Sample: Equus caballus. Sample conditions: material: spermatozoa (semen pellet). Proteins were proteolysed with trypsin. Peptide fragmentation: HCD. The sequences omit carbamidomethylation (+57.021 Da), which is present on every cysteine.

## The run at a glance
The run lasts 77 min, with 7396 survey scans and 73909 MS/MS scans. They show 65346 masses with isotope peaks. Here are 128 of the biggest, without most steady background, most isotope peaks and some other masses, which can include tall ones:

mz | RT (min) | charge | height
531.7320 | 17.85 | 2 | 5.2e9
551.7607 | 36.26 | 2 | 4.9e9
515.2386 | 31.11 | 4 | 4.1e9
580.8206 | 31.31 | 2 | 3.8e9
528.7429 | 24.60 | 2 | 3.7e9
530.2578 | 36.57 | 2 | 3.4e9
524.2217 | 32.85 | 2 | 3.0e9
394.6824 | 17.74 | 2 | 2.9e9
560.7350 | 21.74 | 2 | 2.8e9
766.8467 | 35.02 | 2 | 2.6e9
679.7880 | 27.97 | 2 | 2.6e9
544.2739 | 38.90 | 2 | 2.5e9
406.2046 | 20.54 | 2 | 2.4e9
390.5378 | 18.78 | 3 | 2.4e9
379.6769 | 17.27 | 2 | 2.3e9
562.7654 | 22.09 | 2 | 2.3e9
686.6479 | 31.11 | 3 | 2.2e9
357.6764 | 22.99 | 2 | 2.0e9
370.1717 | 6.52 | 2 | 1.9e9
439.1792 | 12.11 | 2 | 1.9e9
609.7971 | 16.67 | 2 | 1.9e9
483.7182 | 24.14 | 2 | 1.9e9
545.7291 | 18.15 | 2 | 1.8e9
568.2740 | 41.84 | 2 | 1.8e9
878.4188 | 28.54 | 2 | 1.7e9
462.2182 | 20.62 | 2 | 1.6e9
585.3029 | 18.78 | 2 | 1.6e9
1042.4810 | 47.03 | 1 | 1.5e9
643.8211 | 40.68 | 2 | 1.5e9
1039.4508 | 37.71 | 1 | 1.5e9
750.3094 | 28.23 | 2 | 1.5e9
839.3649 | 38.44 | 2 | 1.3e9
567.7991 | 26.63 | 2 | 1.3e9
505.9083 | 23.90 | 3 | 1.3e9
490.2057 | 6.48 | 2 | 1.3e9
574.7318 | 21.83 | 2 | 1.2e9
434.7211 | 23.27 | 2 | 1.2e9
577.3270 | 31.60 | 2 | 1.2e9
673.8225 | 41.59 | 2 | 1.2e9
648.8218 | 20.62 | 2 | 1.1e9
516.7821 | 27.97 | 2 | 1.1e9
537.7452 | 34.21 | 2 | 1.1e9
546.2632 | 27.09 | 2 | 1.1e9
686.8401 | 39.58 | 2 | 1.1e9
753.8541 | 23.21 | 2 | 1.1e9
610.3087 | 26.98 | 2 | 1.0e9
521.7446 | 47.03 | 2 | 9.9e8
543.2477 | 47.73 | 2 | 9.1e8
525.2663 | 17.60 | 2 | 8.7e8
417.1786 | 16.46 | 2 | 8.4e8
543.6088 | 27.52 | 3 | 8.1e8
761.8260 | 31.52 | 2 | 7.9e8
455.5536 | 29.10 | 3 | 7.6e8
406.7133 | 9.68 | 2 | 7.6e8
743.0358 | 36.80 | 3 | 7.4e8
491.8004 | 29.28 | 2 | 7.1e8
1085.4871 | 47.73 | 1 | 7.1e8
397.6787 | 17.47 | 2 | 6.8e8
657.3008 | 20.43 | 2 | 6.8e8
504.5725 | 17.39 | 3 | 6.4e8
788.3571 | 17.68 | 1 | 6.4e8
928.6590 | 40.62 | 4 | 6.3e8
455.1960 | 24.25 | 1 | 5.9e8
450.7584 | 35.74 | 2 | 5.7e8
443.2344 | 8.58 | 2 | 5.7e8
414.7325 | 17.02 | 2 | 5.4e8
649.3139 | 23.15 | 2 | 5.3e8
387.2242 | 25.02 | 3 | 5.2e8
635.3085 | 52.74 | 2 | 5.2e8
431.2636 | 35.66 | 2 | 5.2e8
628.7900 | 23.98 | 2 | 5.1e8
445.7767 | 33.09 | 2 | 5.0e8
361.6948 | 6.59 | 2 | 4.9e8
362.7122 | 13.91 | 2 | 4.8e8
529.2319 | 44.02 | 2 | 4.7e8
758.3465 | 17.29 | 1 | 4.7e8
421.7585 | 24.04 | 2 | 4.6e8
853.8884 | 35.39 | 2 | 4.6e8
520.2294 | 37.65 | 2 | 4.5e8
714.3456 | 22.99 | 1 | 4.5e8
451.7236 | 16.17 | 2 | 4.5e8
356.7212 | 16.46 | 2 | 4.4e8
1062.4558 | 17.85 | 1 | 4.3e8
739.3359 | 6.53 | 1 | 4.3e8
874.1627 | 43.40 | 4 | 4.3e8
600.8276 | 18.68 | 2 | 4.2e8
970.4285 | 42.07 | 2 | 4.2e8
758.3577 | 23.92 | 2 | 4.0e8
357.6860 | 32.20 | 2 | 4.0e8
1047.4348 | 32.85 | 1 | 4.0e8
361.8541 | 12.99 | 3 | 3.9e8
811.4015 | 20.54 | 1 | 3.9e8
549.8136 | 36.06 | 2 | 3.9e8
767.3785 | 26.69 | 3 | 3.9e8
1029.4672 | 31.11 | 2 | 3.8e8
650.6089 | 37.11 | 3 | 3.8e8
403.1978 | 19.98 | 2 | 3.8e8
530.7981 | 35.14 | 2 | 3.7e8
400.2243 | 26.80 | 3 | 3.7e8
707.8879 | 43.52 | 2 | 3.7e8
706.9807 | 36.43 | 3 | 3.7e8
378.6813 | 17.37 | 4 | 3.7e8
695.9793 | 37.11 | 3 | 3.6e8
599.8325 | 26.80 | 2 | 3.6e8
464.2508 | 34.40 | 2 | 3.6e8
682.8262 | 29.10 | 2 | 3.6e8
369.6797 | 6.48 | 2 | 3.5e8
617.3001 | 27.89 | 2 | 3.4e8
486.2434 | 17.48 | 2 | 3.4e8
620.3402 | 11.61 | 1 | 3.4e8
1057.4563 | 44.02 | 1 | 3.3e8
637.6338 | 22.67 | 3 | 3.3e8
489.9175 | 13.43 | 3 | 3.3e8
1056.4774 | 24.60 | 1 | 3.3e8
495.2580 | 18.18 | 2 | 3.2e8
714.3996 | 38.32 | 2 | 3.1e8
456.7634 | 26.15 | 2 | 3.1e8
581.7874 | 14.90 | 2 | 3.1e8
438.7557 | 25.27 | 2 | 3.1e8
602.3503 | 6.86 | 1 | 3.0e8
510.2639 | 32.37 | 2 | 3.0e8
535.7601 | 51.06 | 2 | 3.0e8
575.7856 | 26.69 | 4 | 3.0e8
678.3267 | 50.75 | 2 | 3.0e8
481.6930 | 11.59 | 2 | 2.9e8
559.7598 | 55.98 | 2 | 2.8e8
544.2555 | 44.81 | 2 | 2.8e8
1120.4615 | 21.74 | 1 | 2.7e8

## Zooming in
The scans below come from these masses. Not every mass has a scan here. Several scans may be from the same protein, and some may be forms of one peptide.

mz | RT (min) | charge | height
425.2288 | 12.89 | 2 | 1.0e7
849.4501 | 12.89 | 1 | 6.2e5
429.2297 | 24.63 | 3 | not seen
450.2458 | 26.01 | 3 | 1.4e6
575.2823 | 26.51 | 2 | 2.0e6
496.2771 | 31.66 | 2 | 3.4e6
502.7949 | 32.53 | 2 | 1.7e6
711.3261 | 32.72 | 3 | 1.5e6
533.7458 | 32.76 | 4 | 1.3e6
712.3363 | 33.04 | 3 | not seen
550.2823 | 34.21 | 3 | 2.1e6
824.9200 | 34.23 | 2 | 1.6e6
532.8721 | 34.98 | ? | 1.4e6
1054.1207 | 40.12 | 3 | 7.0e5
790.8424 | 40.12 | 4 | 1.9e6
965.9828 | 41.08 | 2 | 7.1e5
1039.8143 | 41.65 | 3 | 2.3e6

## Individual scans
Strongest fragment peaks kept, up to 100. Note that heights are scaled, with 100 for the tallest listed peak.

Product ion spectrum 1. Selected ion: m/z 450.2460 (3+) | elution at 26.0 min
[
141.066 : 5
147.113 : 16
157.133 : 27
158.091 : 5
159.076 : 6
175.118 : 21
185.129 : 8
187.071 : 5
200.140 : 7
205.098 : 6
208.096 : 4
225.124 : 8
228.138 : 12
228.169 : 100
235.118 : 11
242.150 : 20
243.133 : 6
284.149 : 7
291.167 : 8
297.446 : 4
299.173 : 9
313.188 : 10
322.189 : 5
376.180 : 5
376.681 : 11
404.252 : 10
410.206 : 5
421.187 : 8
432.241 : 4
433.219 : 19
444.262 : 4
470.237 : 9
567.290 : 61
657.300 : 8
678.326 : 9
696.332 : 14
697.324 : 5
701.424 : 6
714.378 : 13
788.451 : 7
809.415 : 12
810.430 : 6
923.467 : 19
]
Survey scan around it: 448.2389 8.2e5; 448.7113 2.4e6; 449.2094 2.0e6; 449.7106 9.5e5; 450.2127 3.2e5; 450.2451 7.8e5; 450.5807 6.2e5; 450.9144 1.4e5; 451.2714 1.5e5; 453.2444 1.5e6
Assignments: y1 = 147.113, y4 = 470.237, y5 = 567.290, y5^2 = 284.149, y6 = 696.332, y7 = 809.415, y8 = 923.467, b2 = 242.150, b3 = 313.188, y6-H2O = 678.326, b2-NH3 = 225.124, int. ALN = 299.173, int. PHAD = 421.187
Top hit: LQALNLEPHADK (prob. 0.99)

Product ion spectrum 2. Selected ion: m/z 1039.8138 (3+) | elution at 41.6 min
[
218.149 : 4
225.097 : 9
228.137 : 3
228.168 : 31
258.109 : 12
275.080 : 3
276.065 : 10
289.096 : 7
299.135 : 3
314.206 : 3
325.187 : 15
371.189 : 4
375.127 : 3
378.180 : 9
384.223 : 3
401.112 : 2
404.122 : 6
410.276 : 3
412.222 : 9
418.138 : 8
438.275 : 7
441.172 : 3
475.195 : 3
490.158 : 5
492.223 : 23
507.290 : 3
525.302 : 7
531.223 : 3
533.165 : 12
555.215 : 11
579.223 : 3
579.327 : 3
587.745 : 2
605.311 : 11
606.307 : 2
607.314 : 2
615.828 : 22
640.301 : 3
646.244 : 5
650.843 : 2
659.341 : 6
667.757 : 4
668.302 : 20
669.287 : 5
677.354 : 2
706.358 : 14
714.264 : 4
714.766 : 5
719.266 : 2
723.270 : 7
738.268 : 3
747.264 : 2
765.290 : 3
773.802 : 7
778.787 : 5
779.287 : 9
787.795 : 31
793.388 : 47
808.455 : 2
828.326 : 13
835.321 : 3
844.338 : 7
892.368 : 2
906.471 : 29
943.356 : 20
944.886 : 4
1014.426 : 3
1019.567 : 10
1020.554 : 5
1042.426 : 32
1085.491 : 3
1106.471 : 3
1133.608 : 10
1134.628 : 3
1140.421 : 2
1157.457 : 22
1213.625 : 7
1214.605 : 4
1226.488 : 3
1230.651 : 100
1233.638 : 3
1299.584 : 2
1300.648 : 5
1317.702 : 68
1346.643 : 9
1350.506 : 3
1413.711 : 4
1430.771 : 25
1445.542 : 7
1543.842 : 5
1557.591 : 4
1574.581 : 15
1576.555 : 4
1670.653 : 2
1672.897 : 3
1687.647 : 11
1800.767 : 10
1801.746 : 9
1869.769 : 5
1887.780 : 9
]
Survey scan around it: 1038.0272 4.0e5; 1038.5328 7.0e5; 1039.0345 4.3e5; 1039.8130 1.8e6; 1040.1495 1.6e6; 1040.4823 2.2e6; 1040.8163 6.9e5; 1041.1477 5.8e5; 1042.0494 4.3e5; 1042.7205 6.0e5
Assignments: y2 = 218.149, y3 = 378.180, y4 = 492.223, y5 = 605.311, y6 = 706.358, y7 = 793.388, y8 = 906.471, y9 = 1019.567, y10 = 1133.608, y11 = 1230.651, y11^2 = 615.828, y12 = 1317.702, y12^2 = 659.341, y13 = 1430.771, y14 = 1543.842, y15 = 1672.897, b2 = 225.097, b4 = 441.172, b5 = 555.215, b6 = 668.302, b7 = 828.326, b8 = 943.356, b9 = 1042.426, b10 = 1157.457, b10^2 = 579.223, b12 = 1445.542, b12^2 = 723.270, b13 = 1574.581, b13^2 = 787.795, b14 = 1687.647, b14^2 = 844.338, b15 = 1800.767, b16 = 1887.780, b19^2 = 1106.471, y4-NH3 = 475.195, y11-NH3 = 1213.625, y11-NH3^2 = 607.314, y12-NH3 = 1300.648, y12-NH3^2 = 650.843, b10-NH3 = 1140.421, b12-H2O^2 = 714.264, b12-NH3^2 = 714.766, b13-H2O^2 = 778.787, b13-NH3^2 = 779.287, b14-NH3 = 1670.653, b14-H2O^2 = 835.321, b15-NH3^2 = 892.368, b16-H2O = 1869.769, a6 = 640.301, a9 = 1014.426, int. QE = 258.109, int. NC = 275.080, int. CD = 276.065, int. CQ = 289.096, int. SPN = 299.135, int. LLS = 314.206, int. PNL = 325.187, int. QEL = 371.189, int. DCQ = 404.122, int. LSPN = 412.222, int. CQE = 418.138, int. CDVD = 490.158, int. PNLLS = 525.302, int. CQEL = 531.223, int. DCQE = 533.165
Top hit: SHSENLCDVDCQELLSPNLLSTINCAK (prob. 0.99)

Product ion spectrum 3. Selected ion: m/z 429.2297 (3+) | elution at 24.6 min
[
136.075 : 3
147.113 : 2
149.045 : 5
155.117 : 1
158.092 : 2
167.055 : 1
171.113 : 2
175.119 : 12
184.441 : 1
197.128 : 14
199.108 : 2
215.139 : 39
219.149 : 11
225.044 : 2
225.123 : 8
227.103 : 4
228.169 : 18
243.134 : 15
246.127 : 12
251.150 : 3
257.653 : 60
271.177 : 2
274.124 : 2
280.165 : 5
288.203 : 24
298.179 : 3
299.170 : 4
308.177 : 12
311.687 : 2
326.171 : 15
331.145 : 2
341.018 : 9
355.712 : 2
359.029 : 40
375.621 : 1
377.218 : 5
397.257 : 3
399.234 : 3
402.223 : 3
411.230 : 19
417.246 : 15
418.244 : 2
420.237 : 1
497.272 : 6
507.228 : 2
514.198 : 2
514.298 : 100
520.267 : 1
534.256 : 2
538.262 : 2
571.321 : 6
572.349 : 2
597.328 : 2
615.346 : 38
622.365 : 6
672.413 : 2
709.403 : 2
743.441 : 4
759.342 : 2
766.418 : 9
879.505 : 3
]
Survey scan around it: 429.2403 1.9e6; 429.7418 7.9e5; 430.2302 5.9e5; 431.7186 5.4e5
Assignments: y1 = 147.113, y3 = 397.257, y5 = 622.365, y5^2 = 311.687, y6 = 709.403, y7 = 766.418, y8 = 879.505, b4 = 520.267, a2 = 219.149
Top hit: FVCLGSPQHLK (prob. 0.90)

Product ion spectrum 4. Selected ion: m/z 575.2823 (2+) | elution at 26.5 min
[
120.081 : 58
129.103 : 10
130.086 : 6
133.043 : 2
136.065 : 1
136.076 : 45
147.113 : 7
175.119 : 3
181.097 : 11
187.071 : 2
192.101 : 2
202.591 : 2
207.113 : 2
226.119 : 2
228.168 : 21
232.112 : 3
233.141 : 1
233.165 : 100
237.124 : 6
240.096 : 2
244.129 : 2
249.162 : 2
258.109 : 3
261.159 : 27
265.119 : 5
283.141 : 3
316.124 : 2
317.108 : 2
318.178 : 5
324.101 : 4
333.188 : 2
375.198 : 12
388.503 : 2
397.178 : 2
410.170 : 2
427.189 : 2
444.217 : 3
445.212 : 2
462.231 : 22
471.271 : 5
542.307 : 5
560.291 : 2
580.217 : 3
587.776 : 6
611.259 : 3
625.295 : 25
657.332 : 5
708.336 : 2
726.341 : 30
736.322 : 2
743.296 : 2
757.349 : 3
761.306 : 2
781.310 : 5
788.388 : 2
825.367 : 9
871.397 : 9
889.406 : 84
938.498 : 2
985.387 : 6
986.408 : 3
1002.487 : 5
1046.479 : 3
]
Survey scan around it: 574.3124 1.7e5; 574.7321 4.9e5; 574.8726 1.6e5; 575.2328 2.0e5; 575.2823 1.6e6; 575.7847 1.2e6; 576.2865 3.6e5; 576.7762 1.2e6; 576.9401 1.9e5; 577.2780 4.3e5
Assignments: y1 = 147.113, y3 = 318.178, y4 = 375.198, y5 = 462.231, y6 = 625.295, y7 = 726.341, y9 = 1002.487, b2 = 261.159, b8 = 889.406, y1-H2O = 129.103, y1-NH3 = 130.086, y2-NH3 = 244.129, y5-H2O = 444.217, y7-H2O = 708.336, b6-H2O = 757.349, b8-H2O = 871.397, a2 = 233.165, int. YT-CO = 237.124, int. YT = 265.119, int. SGGN = 316.124, immonium F = 120.081, immonium Y = 136.076
Top hit: FIYTYSGGNK (prob. 0.99)
Probably co-isolated: DAALHAACHVQPSATLDAAQPR [z=4] - y1 = 175.119, b2 = 187.071, b3 = 258.109, y5 = 542.307, y6 = 657.332, b10 = 1046.479

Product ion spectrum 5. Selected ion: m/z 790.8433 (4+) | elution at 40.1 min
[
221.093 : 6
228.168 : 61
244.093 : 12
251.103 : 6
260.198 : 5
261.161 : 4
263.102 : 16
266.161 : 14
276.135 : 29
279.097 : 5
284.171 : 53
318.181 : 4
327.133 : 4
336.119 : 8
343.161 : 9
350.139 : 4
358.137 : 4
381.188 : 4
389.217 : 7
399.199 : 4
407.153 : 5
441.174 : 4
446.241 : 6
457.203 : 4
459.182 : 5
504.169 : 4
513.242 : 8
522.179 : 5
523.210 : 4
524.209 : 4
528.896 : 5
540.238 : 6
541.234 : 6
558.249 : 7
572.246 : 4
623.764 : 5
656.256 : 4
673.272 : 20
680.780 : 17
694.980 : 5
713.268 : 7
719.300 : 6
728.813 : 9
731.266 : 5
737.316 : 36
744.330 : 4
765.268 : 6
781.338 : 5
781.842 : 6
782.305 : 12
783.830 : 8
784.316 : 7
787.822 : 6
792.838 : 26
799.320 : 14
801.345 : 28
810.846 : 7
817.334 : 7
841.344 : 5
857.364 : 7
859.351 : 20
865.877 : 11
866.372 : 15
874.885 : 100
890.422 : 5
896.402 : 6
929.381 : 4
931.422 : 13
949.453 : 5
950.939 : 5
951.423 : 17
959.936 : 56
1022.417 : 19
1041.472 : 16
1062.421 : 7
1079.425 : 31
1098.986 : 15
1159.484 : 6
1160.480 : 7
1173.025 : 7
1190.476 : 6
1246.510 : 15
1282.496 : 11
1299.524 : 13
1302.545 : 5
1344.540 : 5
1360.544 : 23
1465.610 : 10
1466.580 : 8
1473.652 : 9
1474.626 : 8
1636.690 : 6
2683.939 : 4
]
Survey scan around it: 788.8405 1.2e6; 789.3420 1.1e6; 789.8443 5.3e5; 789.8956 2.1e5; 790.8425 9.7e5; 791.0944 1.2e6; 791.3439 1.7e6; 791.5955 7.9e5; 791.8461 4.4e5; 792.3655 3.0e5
Assignments: y2 = 284.171, y3 = 399.199, y4 = 513.242, y6 = 859.351, y7 = 1022.417, y8 = 1159.484, y9 = 1246.510, y9^2 = 623.764, y10 = 1360.544, y10^2 = 680.780, y11 = 1473.652, y11^2 = 737.316, y12^2 = 801.345, y13^2 = 874.885, y14^2 = 931.422, y15^2 = 959.936, y16^2 = 1041.472, y17^2 = 1098.986, b3 = 343.161, b4 = 457.203, b5 = 558.249, b6 = 673.272, b8 = 817.334, b10 = 1079.425, b12 = 1299.524, y2-H2O = 266.161, y3-H2O = 381.188, y6-H2O = 841.344, y11-NH3^2 = 728.813, y12-NH3^2 = 792.838, y13-H2O^2 = 865.877, y13-NH3^2 = 866.372, y15-H2O^2 = 950.939, y15-NH3^2 = 951.423, y24-NH3^2 = 1465.610, b5-H2O = 540.238, b5-NH3 = 541.234, b6-NH3 = 656.256, b7-NH3 = 713.268, b8-H2O = 799.320, b10-NH3 = 1062.421, b12-NH3 = 1282.496, int. YG = 221.093, int. NE = 244.093, int. DY-CO = 251.103, int. IF = 261.161, int. FD = 263.102, int. FQ = 276.135, int. DY = 279.097, int. GIF = 318.181, int. DYG = 336.119, int. NEN = 358.137, int. IFQ = 389.217, int. DGSF = 407.153, int. GIFQ = 446.241, int. NENT = 459.182, y8 13C = 1160.480
Top hit: VNENTDGSFDYGIFQINSHYWCNDHK (prob. 0.99)

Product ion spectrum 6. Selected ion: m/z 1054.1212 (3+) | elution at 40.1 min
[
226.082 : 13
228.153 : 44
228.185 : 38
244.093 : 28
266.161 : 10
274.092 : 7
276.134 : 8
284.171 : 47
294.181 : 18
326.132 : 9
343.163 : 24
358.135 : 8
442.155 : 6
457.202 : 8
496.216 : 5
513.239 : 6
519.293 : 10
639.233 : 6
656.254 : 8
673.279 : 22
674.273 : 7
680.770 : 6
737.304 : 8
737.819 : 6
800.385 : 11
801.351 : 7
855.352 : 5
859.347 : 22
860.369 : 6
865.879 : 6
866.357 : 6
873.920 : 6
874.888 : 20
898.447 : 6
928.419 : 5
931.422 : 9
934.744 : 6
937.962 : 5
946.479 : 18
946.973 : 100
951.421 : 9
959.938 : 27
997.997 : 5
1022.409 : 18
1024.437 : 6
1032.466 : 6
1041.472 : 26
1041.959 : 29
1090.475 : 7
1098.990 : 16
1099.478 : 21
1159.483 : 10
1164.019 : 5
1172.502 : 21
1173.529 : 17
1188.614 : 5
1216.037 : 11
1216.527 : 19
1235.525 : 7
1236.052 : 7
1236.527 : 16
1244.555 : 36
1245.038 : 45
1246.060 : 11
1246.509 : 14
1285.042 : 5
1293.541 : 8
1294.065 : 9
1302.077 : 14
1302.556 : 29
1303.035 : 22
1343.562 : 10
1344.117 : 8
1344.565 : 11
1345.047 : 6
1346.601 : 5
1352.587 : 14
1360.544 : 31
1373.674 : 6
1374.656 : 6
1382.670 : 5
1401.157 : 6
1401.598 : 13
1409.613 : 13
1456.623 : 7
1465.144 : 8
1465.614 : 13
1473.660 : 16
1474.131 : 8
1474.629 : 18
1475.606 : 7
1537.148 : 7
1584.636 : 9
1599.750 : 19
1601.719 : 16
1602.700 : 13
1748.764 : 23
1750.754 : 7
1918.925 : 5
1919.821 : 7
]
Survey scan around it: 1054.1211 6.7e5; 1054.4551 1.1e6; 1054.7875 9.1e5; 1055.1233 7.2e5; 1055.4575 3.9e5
Same neutral mass as scan 5, at another charge and at about the same time. Shared peaks include scan 5's y10^2, y11, y12^2, y13^2, y14^2, y15^2, y16^2 and y17^2.
Assignments: y2 = 284.171, y4 = 513.239, y6 = 859.347, y7 = 1022.409, y8 = 1159.483, y9 = 1246.509, y10 = 1360.544, y10^2 = 680.770, y11 = 1473.660, y12 = 1601.719, y12^2 = 801.351, y13 = 1748.764, y13^2 = 874.888, y14^2 = 931.422, y15^2 = 959.938, y16^2 = 1041.472, y17^2 = 1098.990, y18^2 = 1172.502, y19^2 = 1216.037, y21^2 = 1302.077, y22^2 = 1352.587, y23^2 = 1409.613, y24^2 = 1474.131, b3 = 343.163, b4 = 457.202, b6 = 673.279, b21^2 = 1244.555, y2-H2O = 266.161, y4-NH3 = 496.216, y11-NH3 = 1456.623, y12-NH3 = 1584.636, y13-H2O^2 = 865.879, y13-NH3^2 = 866.357, y15-NH3^2 = 951.421, y16-H2O^2 = 1032.466, y17-NH3^2 = 1090.475, y18-NH3^2 = 1164.019, y21-NH3^2 = 1293.541, y22-H2O^2 = 1343.562, y24-H2O^2 = 1465.144, y24-NH3^2 = 1465.614, b3-NH3 = 326.132, b6-NH3 = 656.254, b21-H2O^2 = 1235.525, b21-NH3^2 = 1236.052, int. NE-H2O = 226.082, int. NE = 244.093, int. FQ = 276.134, int. NEN = 358.135, y24^2 13C = 1474.629
Top hit: VNENTDGSFDYGIFQINSHYWCNDHK (prob. 0.99)

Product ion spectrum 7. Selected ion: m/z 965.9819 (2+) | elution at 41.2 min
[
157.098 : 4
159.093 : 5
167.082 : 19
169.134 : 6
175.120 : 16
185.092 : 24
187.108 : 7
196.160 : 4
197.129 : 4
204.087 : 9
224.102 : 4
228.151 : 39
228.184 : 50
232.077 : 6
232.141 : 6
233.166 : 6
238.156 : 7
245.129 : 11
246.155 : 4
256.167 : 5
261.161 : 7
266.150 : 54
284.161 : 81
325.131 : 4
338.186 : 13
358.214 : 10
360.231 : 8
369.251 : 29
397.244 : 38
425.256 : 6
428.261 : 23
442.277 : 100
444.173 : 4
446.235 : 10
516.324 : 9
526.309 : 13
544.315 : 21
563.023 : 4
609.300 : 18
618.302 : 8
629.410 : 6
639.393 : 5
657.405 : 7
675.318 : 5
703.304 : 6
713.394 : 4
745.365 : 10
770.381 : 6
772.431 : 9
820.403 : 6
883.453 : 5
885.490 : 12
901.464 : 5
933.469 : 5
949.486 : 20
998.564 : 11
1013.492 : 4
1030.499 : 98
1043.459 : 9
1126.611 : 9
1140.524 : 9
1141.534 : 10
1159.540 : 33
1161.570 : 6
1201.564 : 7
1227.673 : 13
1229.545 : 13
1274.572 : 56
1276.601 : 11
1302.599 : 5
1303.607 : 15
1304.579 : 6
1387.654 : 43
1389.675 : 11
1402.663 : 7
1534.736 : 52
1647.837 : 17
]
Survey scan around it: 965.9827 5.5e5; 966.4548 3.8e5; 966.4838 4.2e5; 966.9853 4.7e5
Assignments: y1 = 175.120, y2 = 246.155, y4 = 442.277, y7 = 745.365, y10 = 1030.499, y11 = 1159.540, y12 = 1274.572, y13 = 1387.654, y14 = 1534.736, b2 = 185.092, b3 = 284.161, b4 = 397.244, b5 = 544.315, b6 = 657.405, b7 = 772.431, b8 = 901.464, y4-NH3 = 425.256, y11-H2O = 1141.534, b2-H2O = 167.082, b3-H2O = 266.150, b5-H2O = 526.309, b6-H2O = 639.393, b8-H2O = 883.453, a2 = 157.098, a3 = 256.167, a4 = 369.251, int. PV-CO = 169.134, int. SV = 187.108, int. PV = 197.129, int. IF-CO = 233.166, int. IF = 261.161, int. VIF = 360.231
Top hit: PSVIFLDEPSTGMDPVAR (prob. 0.99)

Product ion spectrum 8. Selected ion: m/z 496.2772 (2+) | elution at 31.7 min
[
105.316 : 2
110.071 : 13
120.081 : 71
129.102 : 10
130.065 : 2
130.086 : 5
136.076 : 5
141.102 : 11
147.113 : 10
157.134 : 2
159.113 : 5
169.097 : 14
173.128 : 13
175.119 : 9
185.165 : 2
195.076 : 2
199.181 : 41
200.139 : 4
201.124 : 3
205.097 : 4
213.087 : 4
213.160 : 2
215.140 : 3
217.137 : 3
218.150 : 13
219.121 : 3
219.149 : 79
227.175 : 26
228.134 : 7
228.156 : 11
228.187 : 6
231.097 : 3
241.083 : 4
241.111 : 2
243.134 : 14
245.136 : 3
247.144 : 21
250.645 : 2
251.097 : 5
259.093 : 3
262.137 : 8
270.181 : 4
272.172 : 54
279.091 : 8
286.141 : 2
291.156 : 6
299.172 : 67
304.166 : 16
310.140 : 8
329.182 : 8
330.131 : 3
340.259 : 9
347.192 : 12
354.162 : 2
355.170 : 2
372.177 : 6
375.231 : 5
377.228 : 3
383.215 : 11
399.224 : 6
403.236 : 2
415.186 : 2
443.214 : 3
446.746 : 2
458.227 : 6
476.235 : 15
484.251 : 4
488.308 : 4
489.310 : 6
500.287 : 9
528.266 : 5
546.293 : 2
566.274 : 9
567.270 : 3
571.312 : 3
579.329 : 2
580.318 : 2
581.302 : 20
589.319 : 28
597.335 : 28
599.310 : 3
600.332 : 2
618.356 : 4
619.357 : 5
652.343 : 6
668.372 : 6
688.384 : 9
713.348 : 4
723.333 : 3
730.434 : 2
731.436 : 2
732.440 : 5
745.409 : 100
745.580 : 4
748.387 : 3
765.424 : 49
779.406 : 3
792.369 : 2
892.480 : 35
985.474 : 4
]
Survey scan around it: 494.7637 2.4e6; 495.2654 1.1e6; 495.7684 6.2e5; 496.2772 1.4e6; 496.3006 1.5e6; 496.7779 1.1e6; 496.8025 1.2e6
Assignments: y1 = 147.113, y2 = 218.150, y3 = 347.192, y4 = 476.235, y5 = 589.319, y6 = 688.384, y7 = 745.409, y8 = 892.480, y8^2 = 446.746, b2 = 247.144, b3 = 304.166, b4 = 403.236, y1-H2O = 129.102, y1-NH3 = 130.086, y2-H2O = 200.139, y2-NH3 = 201.124, y3-H2O = 329.182, y4-H2O = 458.227, y5-H2O = 571.312, a2 = 219.149, int. VL-CO = 185.165, int. FG = 205.097, int. VL = 213.160, int. LE-CO = 215.140, int. EE-CO = 231.097, int. EE-H2O = 241.083, int. LE = 243.134, int. EE = 259.093, int. GVL = 270.181, int. EEA = 330.131, int. LEE = 372.177, int. GVLE = 399.224, int. LEEA = 443.214, immonium F = 120.081
Top hit: VFGVLEEAK (prob. 0.99)
Probably co-isolated: LILAPPDPR [z=2] - y1 = 175.119, b2 = 227.175, y2 = 272.172, b3 = 340.259, y4 = 484.251, y5 = 581.302, y6 = 652.343, y7 = 765.424

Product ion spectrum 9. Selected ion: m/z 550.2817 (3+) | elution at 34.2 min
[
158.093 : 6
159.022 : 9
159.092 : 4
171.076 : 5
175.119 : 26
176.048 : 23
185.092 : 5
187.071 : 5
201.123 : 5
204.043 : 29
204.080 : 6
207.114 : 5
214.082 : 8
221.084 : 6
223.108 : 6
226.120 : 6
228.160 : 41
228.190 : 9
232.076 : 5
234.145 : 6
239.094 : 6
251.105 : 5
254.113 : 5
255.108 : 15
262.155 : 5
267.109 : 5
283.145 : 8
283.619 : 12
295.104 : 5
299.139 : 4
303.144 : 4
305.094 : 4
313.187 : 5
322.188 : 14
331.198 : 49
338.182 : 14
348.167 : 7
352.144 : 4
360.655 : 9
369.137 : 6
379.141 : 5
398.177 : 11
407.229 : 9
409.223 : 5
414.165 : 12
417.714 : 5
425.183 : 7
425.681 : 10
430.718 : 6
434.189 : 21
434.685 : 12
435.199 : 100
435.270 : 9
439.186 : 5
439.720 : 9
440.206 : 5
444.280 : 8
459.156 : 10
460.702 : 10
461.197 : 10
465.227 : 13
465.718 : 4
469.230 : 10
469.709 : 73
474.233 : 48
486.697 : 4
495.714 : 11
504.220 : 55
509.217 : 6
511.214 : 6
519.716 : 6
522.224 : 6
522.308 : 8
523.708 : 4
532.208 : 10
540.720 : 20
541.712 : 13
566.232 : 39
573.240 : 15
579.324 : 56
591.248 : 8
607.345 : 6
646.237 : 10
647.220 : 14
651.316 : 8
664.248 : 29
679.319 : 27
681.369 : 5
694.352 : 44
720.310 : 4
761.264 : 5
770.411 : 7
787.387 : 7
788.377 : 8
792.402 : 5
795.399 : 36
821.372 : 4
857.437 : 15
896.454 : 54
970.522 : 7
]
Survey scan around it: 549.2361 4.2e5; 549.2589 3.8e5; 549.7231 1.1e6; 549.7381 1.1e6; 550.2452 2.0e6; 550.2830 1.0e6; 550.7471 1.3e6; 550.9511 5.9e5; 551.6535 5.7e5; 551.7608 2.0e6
Assignments: y2 = 234.145, y3 = 331.198, y4 = 444.280, y5 = 607.345, y6 = 770.411, y7 = 857.437, y8 = 970.522, b2 = 267.109, b4 = 509.217, b4^2 = 255.108, b5 = 566.232, b5^2 = 283.619, b6 = 679.319, b7 = 792.402, y3-H2O = 313.187, b11-NH3^2 = 651.316
Top hit: HENQGILSYYIPSK (prob. 0.99)

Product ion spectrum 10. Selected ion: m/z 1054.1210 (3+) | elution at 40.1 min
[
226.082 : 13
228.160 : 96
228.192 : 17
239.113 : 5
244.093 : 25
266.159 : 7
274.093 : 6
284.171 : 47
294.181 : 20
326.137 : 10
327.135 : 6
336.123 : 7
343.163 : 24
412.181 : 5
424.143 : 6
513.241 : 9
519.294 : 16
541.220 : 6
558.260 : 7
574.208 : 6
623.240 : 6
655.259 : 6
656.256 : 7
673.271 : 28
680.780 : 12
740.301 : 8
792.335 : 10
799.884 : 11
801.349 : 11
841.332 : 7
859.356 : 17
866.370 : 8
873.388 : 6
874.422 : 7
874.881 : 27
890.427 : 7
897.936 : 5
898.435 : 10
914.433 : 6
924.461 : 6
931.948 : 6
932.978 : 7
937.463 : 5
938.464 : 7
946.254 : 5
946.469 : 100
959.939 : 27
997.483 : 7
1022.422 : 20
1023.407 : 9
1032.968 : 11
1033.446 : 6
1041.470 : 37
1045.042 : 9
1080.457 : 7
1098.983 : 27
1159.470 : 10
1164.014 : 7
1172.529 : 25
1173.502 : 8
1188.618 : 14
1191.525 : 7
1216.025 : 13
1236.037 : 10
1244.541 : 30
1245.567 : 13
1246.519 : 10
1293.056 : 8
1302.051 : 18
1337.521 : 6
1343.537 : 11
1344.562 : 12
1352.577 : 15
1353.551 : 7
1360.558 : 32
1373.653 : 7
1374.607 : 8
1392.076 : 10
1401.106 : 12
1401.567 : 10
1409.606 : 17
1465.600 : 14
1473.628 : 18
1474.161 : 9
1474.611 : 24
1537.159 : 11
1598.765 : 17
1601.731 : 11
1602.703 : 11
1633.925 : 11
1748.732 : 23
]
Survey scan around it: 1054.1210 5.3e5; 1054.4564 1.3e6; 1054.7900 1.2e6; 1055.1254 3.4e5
The same precursor as scan 6 and at about the same time. The peaks in common include scan 6's y15^2, y16^2, y17^2, y18^2, y19^2, y21^2, y22^2 and y23^2.
Assignments: y2 = 284.171, y4 = 513.241, y6 = 859.356, y7 = 1022.422, y8 = 1159.470, y9 = 1246.519, y10 = 1360.558, y10^2 = 680.780, y11 = 1473.628, y12^2 = 801.349, y13 = 1748.732, y13^2 = 874.881, y15^2 = 959.939, y16^2 = 1041.470, y17^2 = 1098.983, y18^2 = 1172.529, y19^2 = 1216.025, y21^2 = 1302.051, y22^2 = 1352.577, y23^2 = 1409.606, b3 = 343.163, b5 = 558.260, b6 = 673.271, b21^2 = 1244.541, y2-H2O = 266.159, y6-H2O = 841.332, y10-NH3 = 1343.537, y12-H2O^2 = 792.335, y13-NH3^2 = 866.370, y16-NH3^2 = 1032.968, y18-NH3^2 = 1164.014, y21-H2O^2 = 1293.056, y23-NH3^2 = 1401.106, y24-NH3^2 = 1465.600, b3-NH3 = 326.137, b5-NH3 = 541.220, b6-H2O = 655.259, b6-NH3 = 656.256, b21-NH3^2 = 1236.037, int. NE-H2O = 226.082, int. NE = 244.093
Top hit: VNENTDGSFDYGIFQINSHYWCNDHK (prob. 0.99)

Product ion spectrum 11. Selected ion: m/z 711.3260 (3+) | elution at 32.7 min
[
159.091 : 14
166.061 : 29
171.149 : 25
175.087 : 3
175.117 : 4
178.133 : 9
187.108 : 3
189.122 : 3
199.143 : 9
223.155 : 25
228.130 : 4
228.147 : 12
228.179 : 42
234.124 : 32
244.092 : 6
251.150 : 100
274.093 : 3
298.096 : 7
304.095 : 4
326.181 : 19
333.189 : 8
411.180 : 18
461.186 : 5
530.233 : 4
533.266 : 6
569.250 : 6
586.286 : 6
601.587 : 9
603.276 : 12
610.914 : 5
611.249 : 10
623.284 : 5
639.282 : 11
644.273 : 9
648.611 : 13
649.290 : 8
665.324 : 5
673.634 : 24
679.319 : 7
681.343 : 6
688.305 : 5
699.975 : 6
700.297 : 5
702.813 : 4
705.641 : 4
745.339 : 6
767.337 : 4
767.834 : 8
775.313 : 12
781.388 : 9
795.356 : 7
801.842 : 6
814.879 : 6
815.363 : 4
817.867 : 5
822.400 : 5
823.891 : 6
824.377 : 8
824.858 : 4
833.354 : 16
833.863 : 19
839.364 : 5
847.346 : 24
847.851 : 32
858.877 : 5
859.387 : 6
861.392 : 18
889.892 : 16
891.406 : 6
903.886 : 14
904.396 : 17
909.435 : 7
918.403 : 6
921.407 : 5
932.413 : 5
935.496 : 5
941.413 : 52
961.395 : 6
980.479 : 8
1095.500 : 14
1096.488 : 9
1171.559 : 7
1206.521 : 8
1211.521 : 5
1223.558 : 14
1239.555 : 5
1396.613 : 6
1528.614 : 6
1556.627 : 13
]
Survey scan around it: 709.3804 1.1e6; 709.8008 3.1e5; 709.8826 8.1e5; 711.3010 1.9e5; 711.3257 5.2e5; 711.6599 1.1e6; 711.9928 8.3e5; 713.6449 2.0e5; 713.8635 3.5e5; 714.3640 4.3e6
Assignments: y2 = 189.122, y3 = 326.181, y6 = 644.273, y7 = 775.313, y8 = 961.395, y10 = 1211.521, y14^2 = 817.867, y15^2 = 861.392, y16^2 = 941.413, b2 = 251.150, b3 = 411.180, b10 = 1171.559, b10^2 = 586.286, b11^2 = 679.319, b13^2 = 795.356, b14^2 = 823.891, b15^2 = 903.886, y16-H2O^2 = 932.413, b14-H2O^2 = 814.879, b14-NH3^2 = 815.363, a2 = 223.155, precursor-NH3^3 = 705.641, int. CSGR = 461.186, immonium W = 159.091
Top hit: LHCSGRPLSYWMTGCHLG (prob. 0.99)
Probably co-isolated: VVQDAQTFAEWK [z=2] - b2 = 199.143, y2 = 333.189, y4 = 533.266, y6 = 781.388, y7 = 909.435, y8 = 980.479, y9 = 1095.500, y10 = 1223.558

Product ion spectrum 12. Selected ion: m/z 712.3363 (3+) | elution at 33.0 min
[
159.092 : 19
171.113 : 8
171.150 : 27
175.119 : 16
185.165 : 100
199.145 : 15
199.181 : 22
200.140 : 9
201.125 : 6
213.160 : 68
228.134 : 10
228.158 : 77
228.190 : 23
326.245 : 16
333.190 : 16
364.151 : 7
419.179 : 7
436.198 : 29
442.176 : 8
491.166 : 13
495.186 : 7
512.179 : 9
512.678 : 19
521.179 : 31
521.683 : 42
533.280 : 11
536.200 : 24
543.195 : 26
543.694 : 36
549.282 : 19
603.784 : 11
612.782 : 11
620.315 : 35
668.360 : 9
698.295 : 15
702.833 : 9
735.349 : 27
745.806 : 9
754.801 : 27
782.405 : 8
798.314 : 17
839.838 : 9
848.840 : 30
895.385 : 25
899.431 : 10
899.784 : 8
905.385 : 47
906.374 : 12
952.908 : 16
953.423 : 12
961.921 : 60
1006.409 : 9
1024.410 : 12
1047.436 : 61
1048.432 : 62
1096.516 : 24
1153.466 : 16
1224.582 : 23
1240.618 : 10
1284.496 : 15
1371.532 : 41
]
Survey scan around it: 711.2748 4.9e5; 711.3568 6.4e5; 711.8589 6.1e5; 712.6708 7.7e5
Assignments: y1 = 175.119, y3 = 436.198, y4 = 549.282, y5 = 620.315, y6 = 735.349, y7 = 895.385, y8 = 1024.410, y9 = 1153.466, y10 = 1284.496, y11 = 1371.532, y12^2 = 754.801, y13^2 = 798.314, y14^2 = 848.840, y15^2 = 905.385, y16^2 = 961.921, b2 = 213.160, b3 = 326.245, b11 = 1240.618, y8-H2O = 1006.409, y12-H2O^2 = 745.806, y14-H2O^2 = 839.838, y16-H2O^2 = 952.908, y16-NH3^2 = 953.423, a2 = 185.165
Top hit: VIIITSHSMEECDALCTR (prob. 0.99)

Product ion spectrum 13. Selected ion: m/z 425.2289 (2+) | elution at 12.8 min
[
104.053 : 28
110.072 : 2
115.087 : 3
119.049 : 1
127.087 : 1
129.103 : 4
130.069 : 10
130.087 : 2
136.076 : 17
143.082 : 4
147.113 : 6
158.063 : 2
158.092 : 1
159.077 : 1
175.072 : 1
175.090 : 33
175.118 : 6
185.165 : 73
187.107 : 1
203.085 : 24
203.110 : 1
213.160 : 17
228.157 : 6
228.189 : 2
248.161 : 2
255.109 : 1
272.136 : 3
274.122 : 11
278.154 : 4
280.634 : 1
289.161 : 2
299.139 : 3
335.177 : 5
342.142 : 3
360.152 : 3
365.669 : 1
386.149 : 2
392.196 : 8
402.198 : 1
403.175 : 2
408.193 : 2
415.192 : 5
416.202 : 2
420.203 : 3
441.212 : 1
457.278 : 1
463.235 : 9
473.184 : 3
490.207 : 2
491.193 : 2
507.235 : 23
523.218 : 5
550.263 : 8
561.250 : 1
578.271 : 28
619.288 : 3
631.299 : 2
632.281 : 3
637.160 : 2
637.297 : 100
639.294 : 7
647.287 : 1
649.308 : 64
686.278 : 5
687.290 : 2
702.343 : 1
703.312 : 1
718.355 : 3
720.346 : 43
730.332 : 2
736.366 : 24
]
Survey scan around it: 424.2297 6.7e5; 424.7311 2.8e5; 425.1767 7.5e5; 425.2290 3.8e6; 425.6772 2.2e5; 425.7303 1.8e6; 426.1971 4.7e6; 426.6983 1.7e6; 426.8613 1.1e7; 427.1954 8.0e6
Assignments: y1 = 147.113, y2 = 278.154, y3 = 335.177, y4 = 392.196, y5 = 463.235, y6 = 550.263, y7 = 637.297, y8 = 736.366, b2 = 213.160, y1-H2O = 129.103, y1-NH3 = 130.087, y7-H2O = 619.288, y8-H2O = 718.355, a2 = 185.165, int. SA = 159.077, int. SS = 175.072, int. VS = 187.107, immonium M = 104.053
Top hit: IVSSAGGMK (prob. 0.99)
Probably co-isolated: MAAASMNR [z=2] - y1 = 175.118, b2 = 203.085, b3 = 274.122, y2 = 289.161, y3 = 420.203, y4 = 507.235, y5 = 578.271, y6 = 649.308, y7 = 720.346

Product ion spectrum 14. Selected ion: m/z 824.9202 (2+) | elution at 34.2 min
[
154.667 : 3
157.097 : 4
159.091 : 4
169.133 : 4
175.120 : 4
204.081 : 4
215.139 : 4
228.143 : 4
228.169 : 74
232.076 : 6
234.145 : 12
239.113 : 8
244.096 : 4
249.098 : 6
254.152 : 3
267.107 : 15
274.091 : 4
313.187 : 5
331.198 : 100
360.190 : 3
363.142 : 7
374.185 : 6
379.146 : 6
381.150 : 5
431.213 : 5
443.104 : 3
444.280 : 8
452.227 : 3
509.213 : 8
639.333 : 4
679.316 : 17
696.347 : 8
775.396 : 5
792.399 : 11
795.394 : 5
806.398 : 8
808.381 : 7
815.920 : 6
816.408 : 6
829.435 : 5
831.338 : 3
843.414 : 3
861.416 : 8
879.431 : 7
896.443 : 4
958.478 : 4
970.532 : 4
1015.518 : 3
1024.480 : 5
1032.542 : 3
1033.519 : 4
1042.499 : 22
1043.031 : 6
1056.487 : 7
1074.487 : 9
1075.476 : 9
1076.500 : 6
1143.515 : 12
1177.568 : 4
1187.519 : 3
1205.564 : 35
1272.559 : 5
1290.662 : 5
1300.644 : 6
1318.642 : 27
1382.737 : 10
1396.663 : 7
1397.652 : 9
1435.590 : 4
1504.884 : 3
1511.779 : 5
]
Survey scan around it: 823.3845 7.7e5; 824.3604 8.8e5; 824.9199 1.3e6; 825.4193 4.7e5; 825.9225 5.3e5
The same neutral mass as scan 9, at another charge and at about the same time. Recurring here: scan 9's b2, b4, b6, b7, y2, y3, y4 and y8.
Assignments: y2 = 234.145, y3 = 331.198, y4 = 444.280, y8 = 970.532, y12 = 1382.737, y13 = 1511.779, b2 = 267.107, b3 = 381.150, b4 = 509.213, b6 = 679.316, b7 = 792.399, b8 = 879.431, b9 = 1042.499, b10 = 1205.564, b11 = 1318.642, y3-H2O = 313.187, b2-H2O = 249.098, b3-H2O = 363.142, b8-H2O = 861.416, b8-H2O^2 = 431.213, b9-H2O = 1024.480, b11-H2O = 1300.644, a2 = 239.113, a10 = 1177.568, precursor-H2O^2 = 815.920, precursor-NH3^2 = 816.408
Top hit: HENQGILSYYIPSK (prob. 0.99)

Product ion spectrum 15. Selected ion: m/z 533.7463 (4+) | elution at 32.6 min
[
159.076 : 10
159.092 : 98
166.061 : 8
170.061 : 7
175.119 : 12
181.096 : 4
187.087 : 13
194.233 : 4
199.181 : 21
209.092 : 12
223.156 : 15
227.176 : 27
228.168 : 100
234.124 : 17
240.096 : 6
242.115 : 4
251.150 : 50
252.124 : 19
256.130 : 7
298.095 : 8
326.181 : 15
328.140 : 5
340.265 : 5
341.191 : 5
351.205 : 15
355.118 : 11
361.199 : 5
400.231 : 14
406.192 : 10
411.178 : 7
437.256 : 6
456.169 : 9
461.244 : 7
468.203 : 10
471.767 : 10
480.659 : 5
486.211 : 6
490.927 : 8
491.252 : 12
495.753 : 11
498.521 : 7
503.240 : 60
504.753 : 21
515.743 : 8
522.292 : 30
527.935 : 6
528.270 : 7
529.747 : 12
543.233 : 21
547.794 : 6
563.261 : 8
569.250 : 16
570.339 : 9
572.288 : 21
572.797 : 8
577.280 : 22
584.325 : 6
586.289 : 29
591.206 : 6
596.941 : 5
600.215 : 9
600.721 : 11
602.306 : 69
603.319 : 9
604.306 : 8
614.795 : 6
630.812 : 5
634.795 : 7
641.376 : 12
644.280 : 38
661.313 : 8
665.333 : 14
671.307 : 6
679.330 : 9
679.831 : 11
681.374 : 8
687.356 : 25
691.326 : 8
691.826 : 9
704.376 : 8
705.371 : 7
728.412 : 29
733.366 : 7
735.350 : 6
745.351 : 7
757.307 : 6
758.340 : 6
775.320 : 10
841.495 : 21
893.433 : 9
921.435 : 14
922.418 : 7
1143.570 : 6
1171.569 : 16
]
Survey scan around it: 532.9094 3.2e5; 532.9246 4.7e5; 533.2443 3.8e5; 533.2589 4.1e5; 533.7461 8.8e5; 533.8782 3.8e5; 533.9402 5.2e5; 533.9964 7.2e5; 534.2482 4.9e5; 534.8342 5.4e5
Same neutral mass as scan 11, at another charge and at about the same time. Recurring here: that scan's b2, b3, b10, b10^2, b11^2, y3, y6 and y7.
Assignments: y3 = 326.181, y4 = 486.211, y5 = 543.233, y6 = 644.280, y7 = 775.320, b2 = 251.150, b3 = 411.178, b8^2 = 461.244, b9^2 = 504.753, b10 = 1171.569, b10^2 = 586.289, b11^2 = 679.330, y4-H2O = 468.203, y7-H2O = 757.307, b9-H2O^2 = 495.753, b10-H2O^2 = 577.280, a2 = 223.156, a10 = 1143.570, int. GCH = 355.118, immonium W = 159.092, b11^2 13C = 679.831
Top hit: LHCSGRPLSYWMTGCHLG (prob. 0.99)

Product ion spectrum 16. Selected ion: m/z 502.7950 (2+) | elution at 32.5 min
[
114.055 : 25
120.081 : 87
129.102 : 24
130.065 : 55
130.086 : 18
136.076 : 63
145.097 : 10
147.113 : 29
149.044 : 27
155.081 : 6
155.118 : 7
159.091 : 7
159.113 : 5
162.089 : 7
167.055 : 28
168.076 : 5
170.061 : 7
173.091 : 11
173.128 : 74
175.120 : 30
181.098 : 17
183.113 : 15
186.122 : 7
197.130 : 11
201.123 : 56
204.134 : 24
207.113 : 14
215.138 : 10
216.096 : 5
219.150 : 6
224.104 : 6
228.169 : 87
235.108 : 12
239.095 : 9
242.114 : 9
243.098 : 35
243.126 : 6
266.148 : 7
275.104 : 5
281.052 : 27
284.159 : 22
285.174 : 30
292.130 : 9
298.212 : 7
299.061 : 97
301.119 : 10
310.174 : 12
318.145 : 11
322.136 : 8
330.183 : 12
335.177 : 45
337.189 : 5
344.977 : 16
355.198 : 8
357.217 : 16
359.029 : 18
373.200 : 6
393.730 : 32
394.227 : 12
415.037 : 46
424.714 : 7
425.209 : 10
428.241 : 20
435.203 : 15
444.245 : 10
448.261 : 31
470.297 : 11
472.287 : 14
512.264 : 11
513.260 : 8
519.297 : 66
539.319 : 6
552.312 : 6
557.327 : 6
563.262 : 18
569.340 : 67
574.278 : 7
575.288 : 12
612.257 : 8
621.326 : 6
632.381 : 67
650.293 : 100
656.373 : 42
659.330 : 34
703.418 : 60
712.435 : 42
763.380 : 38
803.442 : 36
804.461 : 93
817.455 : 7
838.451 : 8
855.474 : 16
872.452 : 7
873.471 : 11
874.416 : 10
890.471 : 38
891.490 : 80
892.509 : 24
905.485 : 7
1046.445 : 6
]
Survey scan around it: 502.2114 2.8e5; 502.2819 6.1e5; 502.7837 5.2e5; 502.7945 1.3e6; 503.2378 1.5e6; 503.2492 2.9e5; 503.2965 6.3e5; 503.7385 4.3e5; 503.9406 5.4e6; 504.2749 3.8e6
Assignments: y1 = 147.113, y2 = 204.134, y3 = 335.177, y4 = 448.261, y5 = 519.297, y6 = 632.381, y7 = 703.418, y8 = 804.461, y9 = 891.490, b2 = 201.123, b6 = 557.327, y1-H2O = 129.102, y1-NH3 = 130.086, y2-H2O = 186.122, y3-NH3 = 318.145, y8-H2O^2 = 393.730, y8-NH3^2 = 394.227, b2-H2O = 183.113, b3-H2O = 284.159, b4-H2O = 355.198, b6-H2O = 539.319, a2 = 173.128, int. IAL = 298.212
Top hit: LSTAIALMGK (prob. 0.99)

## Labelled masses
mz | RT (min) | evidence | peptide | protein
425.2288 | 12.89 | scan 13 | IVSSAGGMK | LYZB
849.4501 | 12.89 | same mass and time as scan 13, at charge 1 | IVSSAGGMK | LYZB
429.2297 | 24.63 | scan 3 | FVCLGSPQHLK | ABCA14
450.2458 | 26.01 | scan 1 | LQALNLEPHADK | ABCA14
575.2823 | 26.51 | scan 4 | FIYTYSGGNK | ABCA14
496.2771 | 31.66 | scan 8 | VFGVLEEAK | ABCA14
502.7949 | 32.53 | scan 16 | LSTAIALMGK | ABCA14
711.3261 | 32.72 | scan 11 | LHCSGRPLSYWMTGCHLG | LYZB
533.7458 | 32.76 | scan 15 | LHCSGRPLSYWMTGCHLG | LYZB
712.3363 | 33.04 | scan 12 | VIIITSHSMEECDALCTR | ABCA14
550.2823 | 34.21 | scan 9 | HENQGILSYYIPSK | ABCA14
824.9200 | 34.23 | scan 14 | HENQGILSYYIPSK | ABCA14
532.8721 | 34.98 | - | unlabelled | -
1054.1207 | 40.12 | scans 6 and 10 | VNENTDGSFDYGIFQINSHYWCNDHK | LYZB
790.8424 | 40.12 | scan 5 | VNENTDGSFDYGIFQINSHYWCNDHK | LYZB
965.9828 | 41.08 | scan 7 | PSVIFLDEPSTGMDPVAR | ABCA14
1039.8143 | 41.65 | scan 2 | SHSENLCDVDCQELLSPNLLSTINCAK | LYZB

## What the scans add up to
- Scans 1, 3, 4, 7, 8, 9, 12, 14 and 16: 8 peptides of ATP binding cassette subfamily A member 14 (ABCA14, F6UX18). These scans cover residues 1436-1457, 1460-1487, 1503-1520, 1529-1539, 1579-1592 and 1599-1607 of its 1638 residues.
- Scans 2, 5, 6, 10, 11, 13 and 15: 4 peptides of Lysozyme B (LYZB, A0A077SA08). These scans cover residues 62-114, 116-124 and 131-148 of its 148 residues.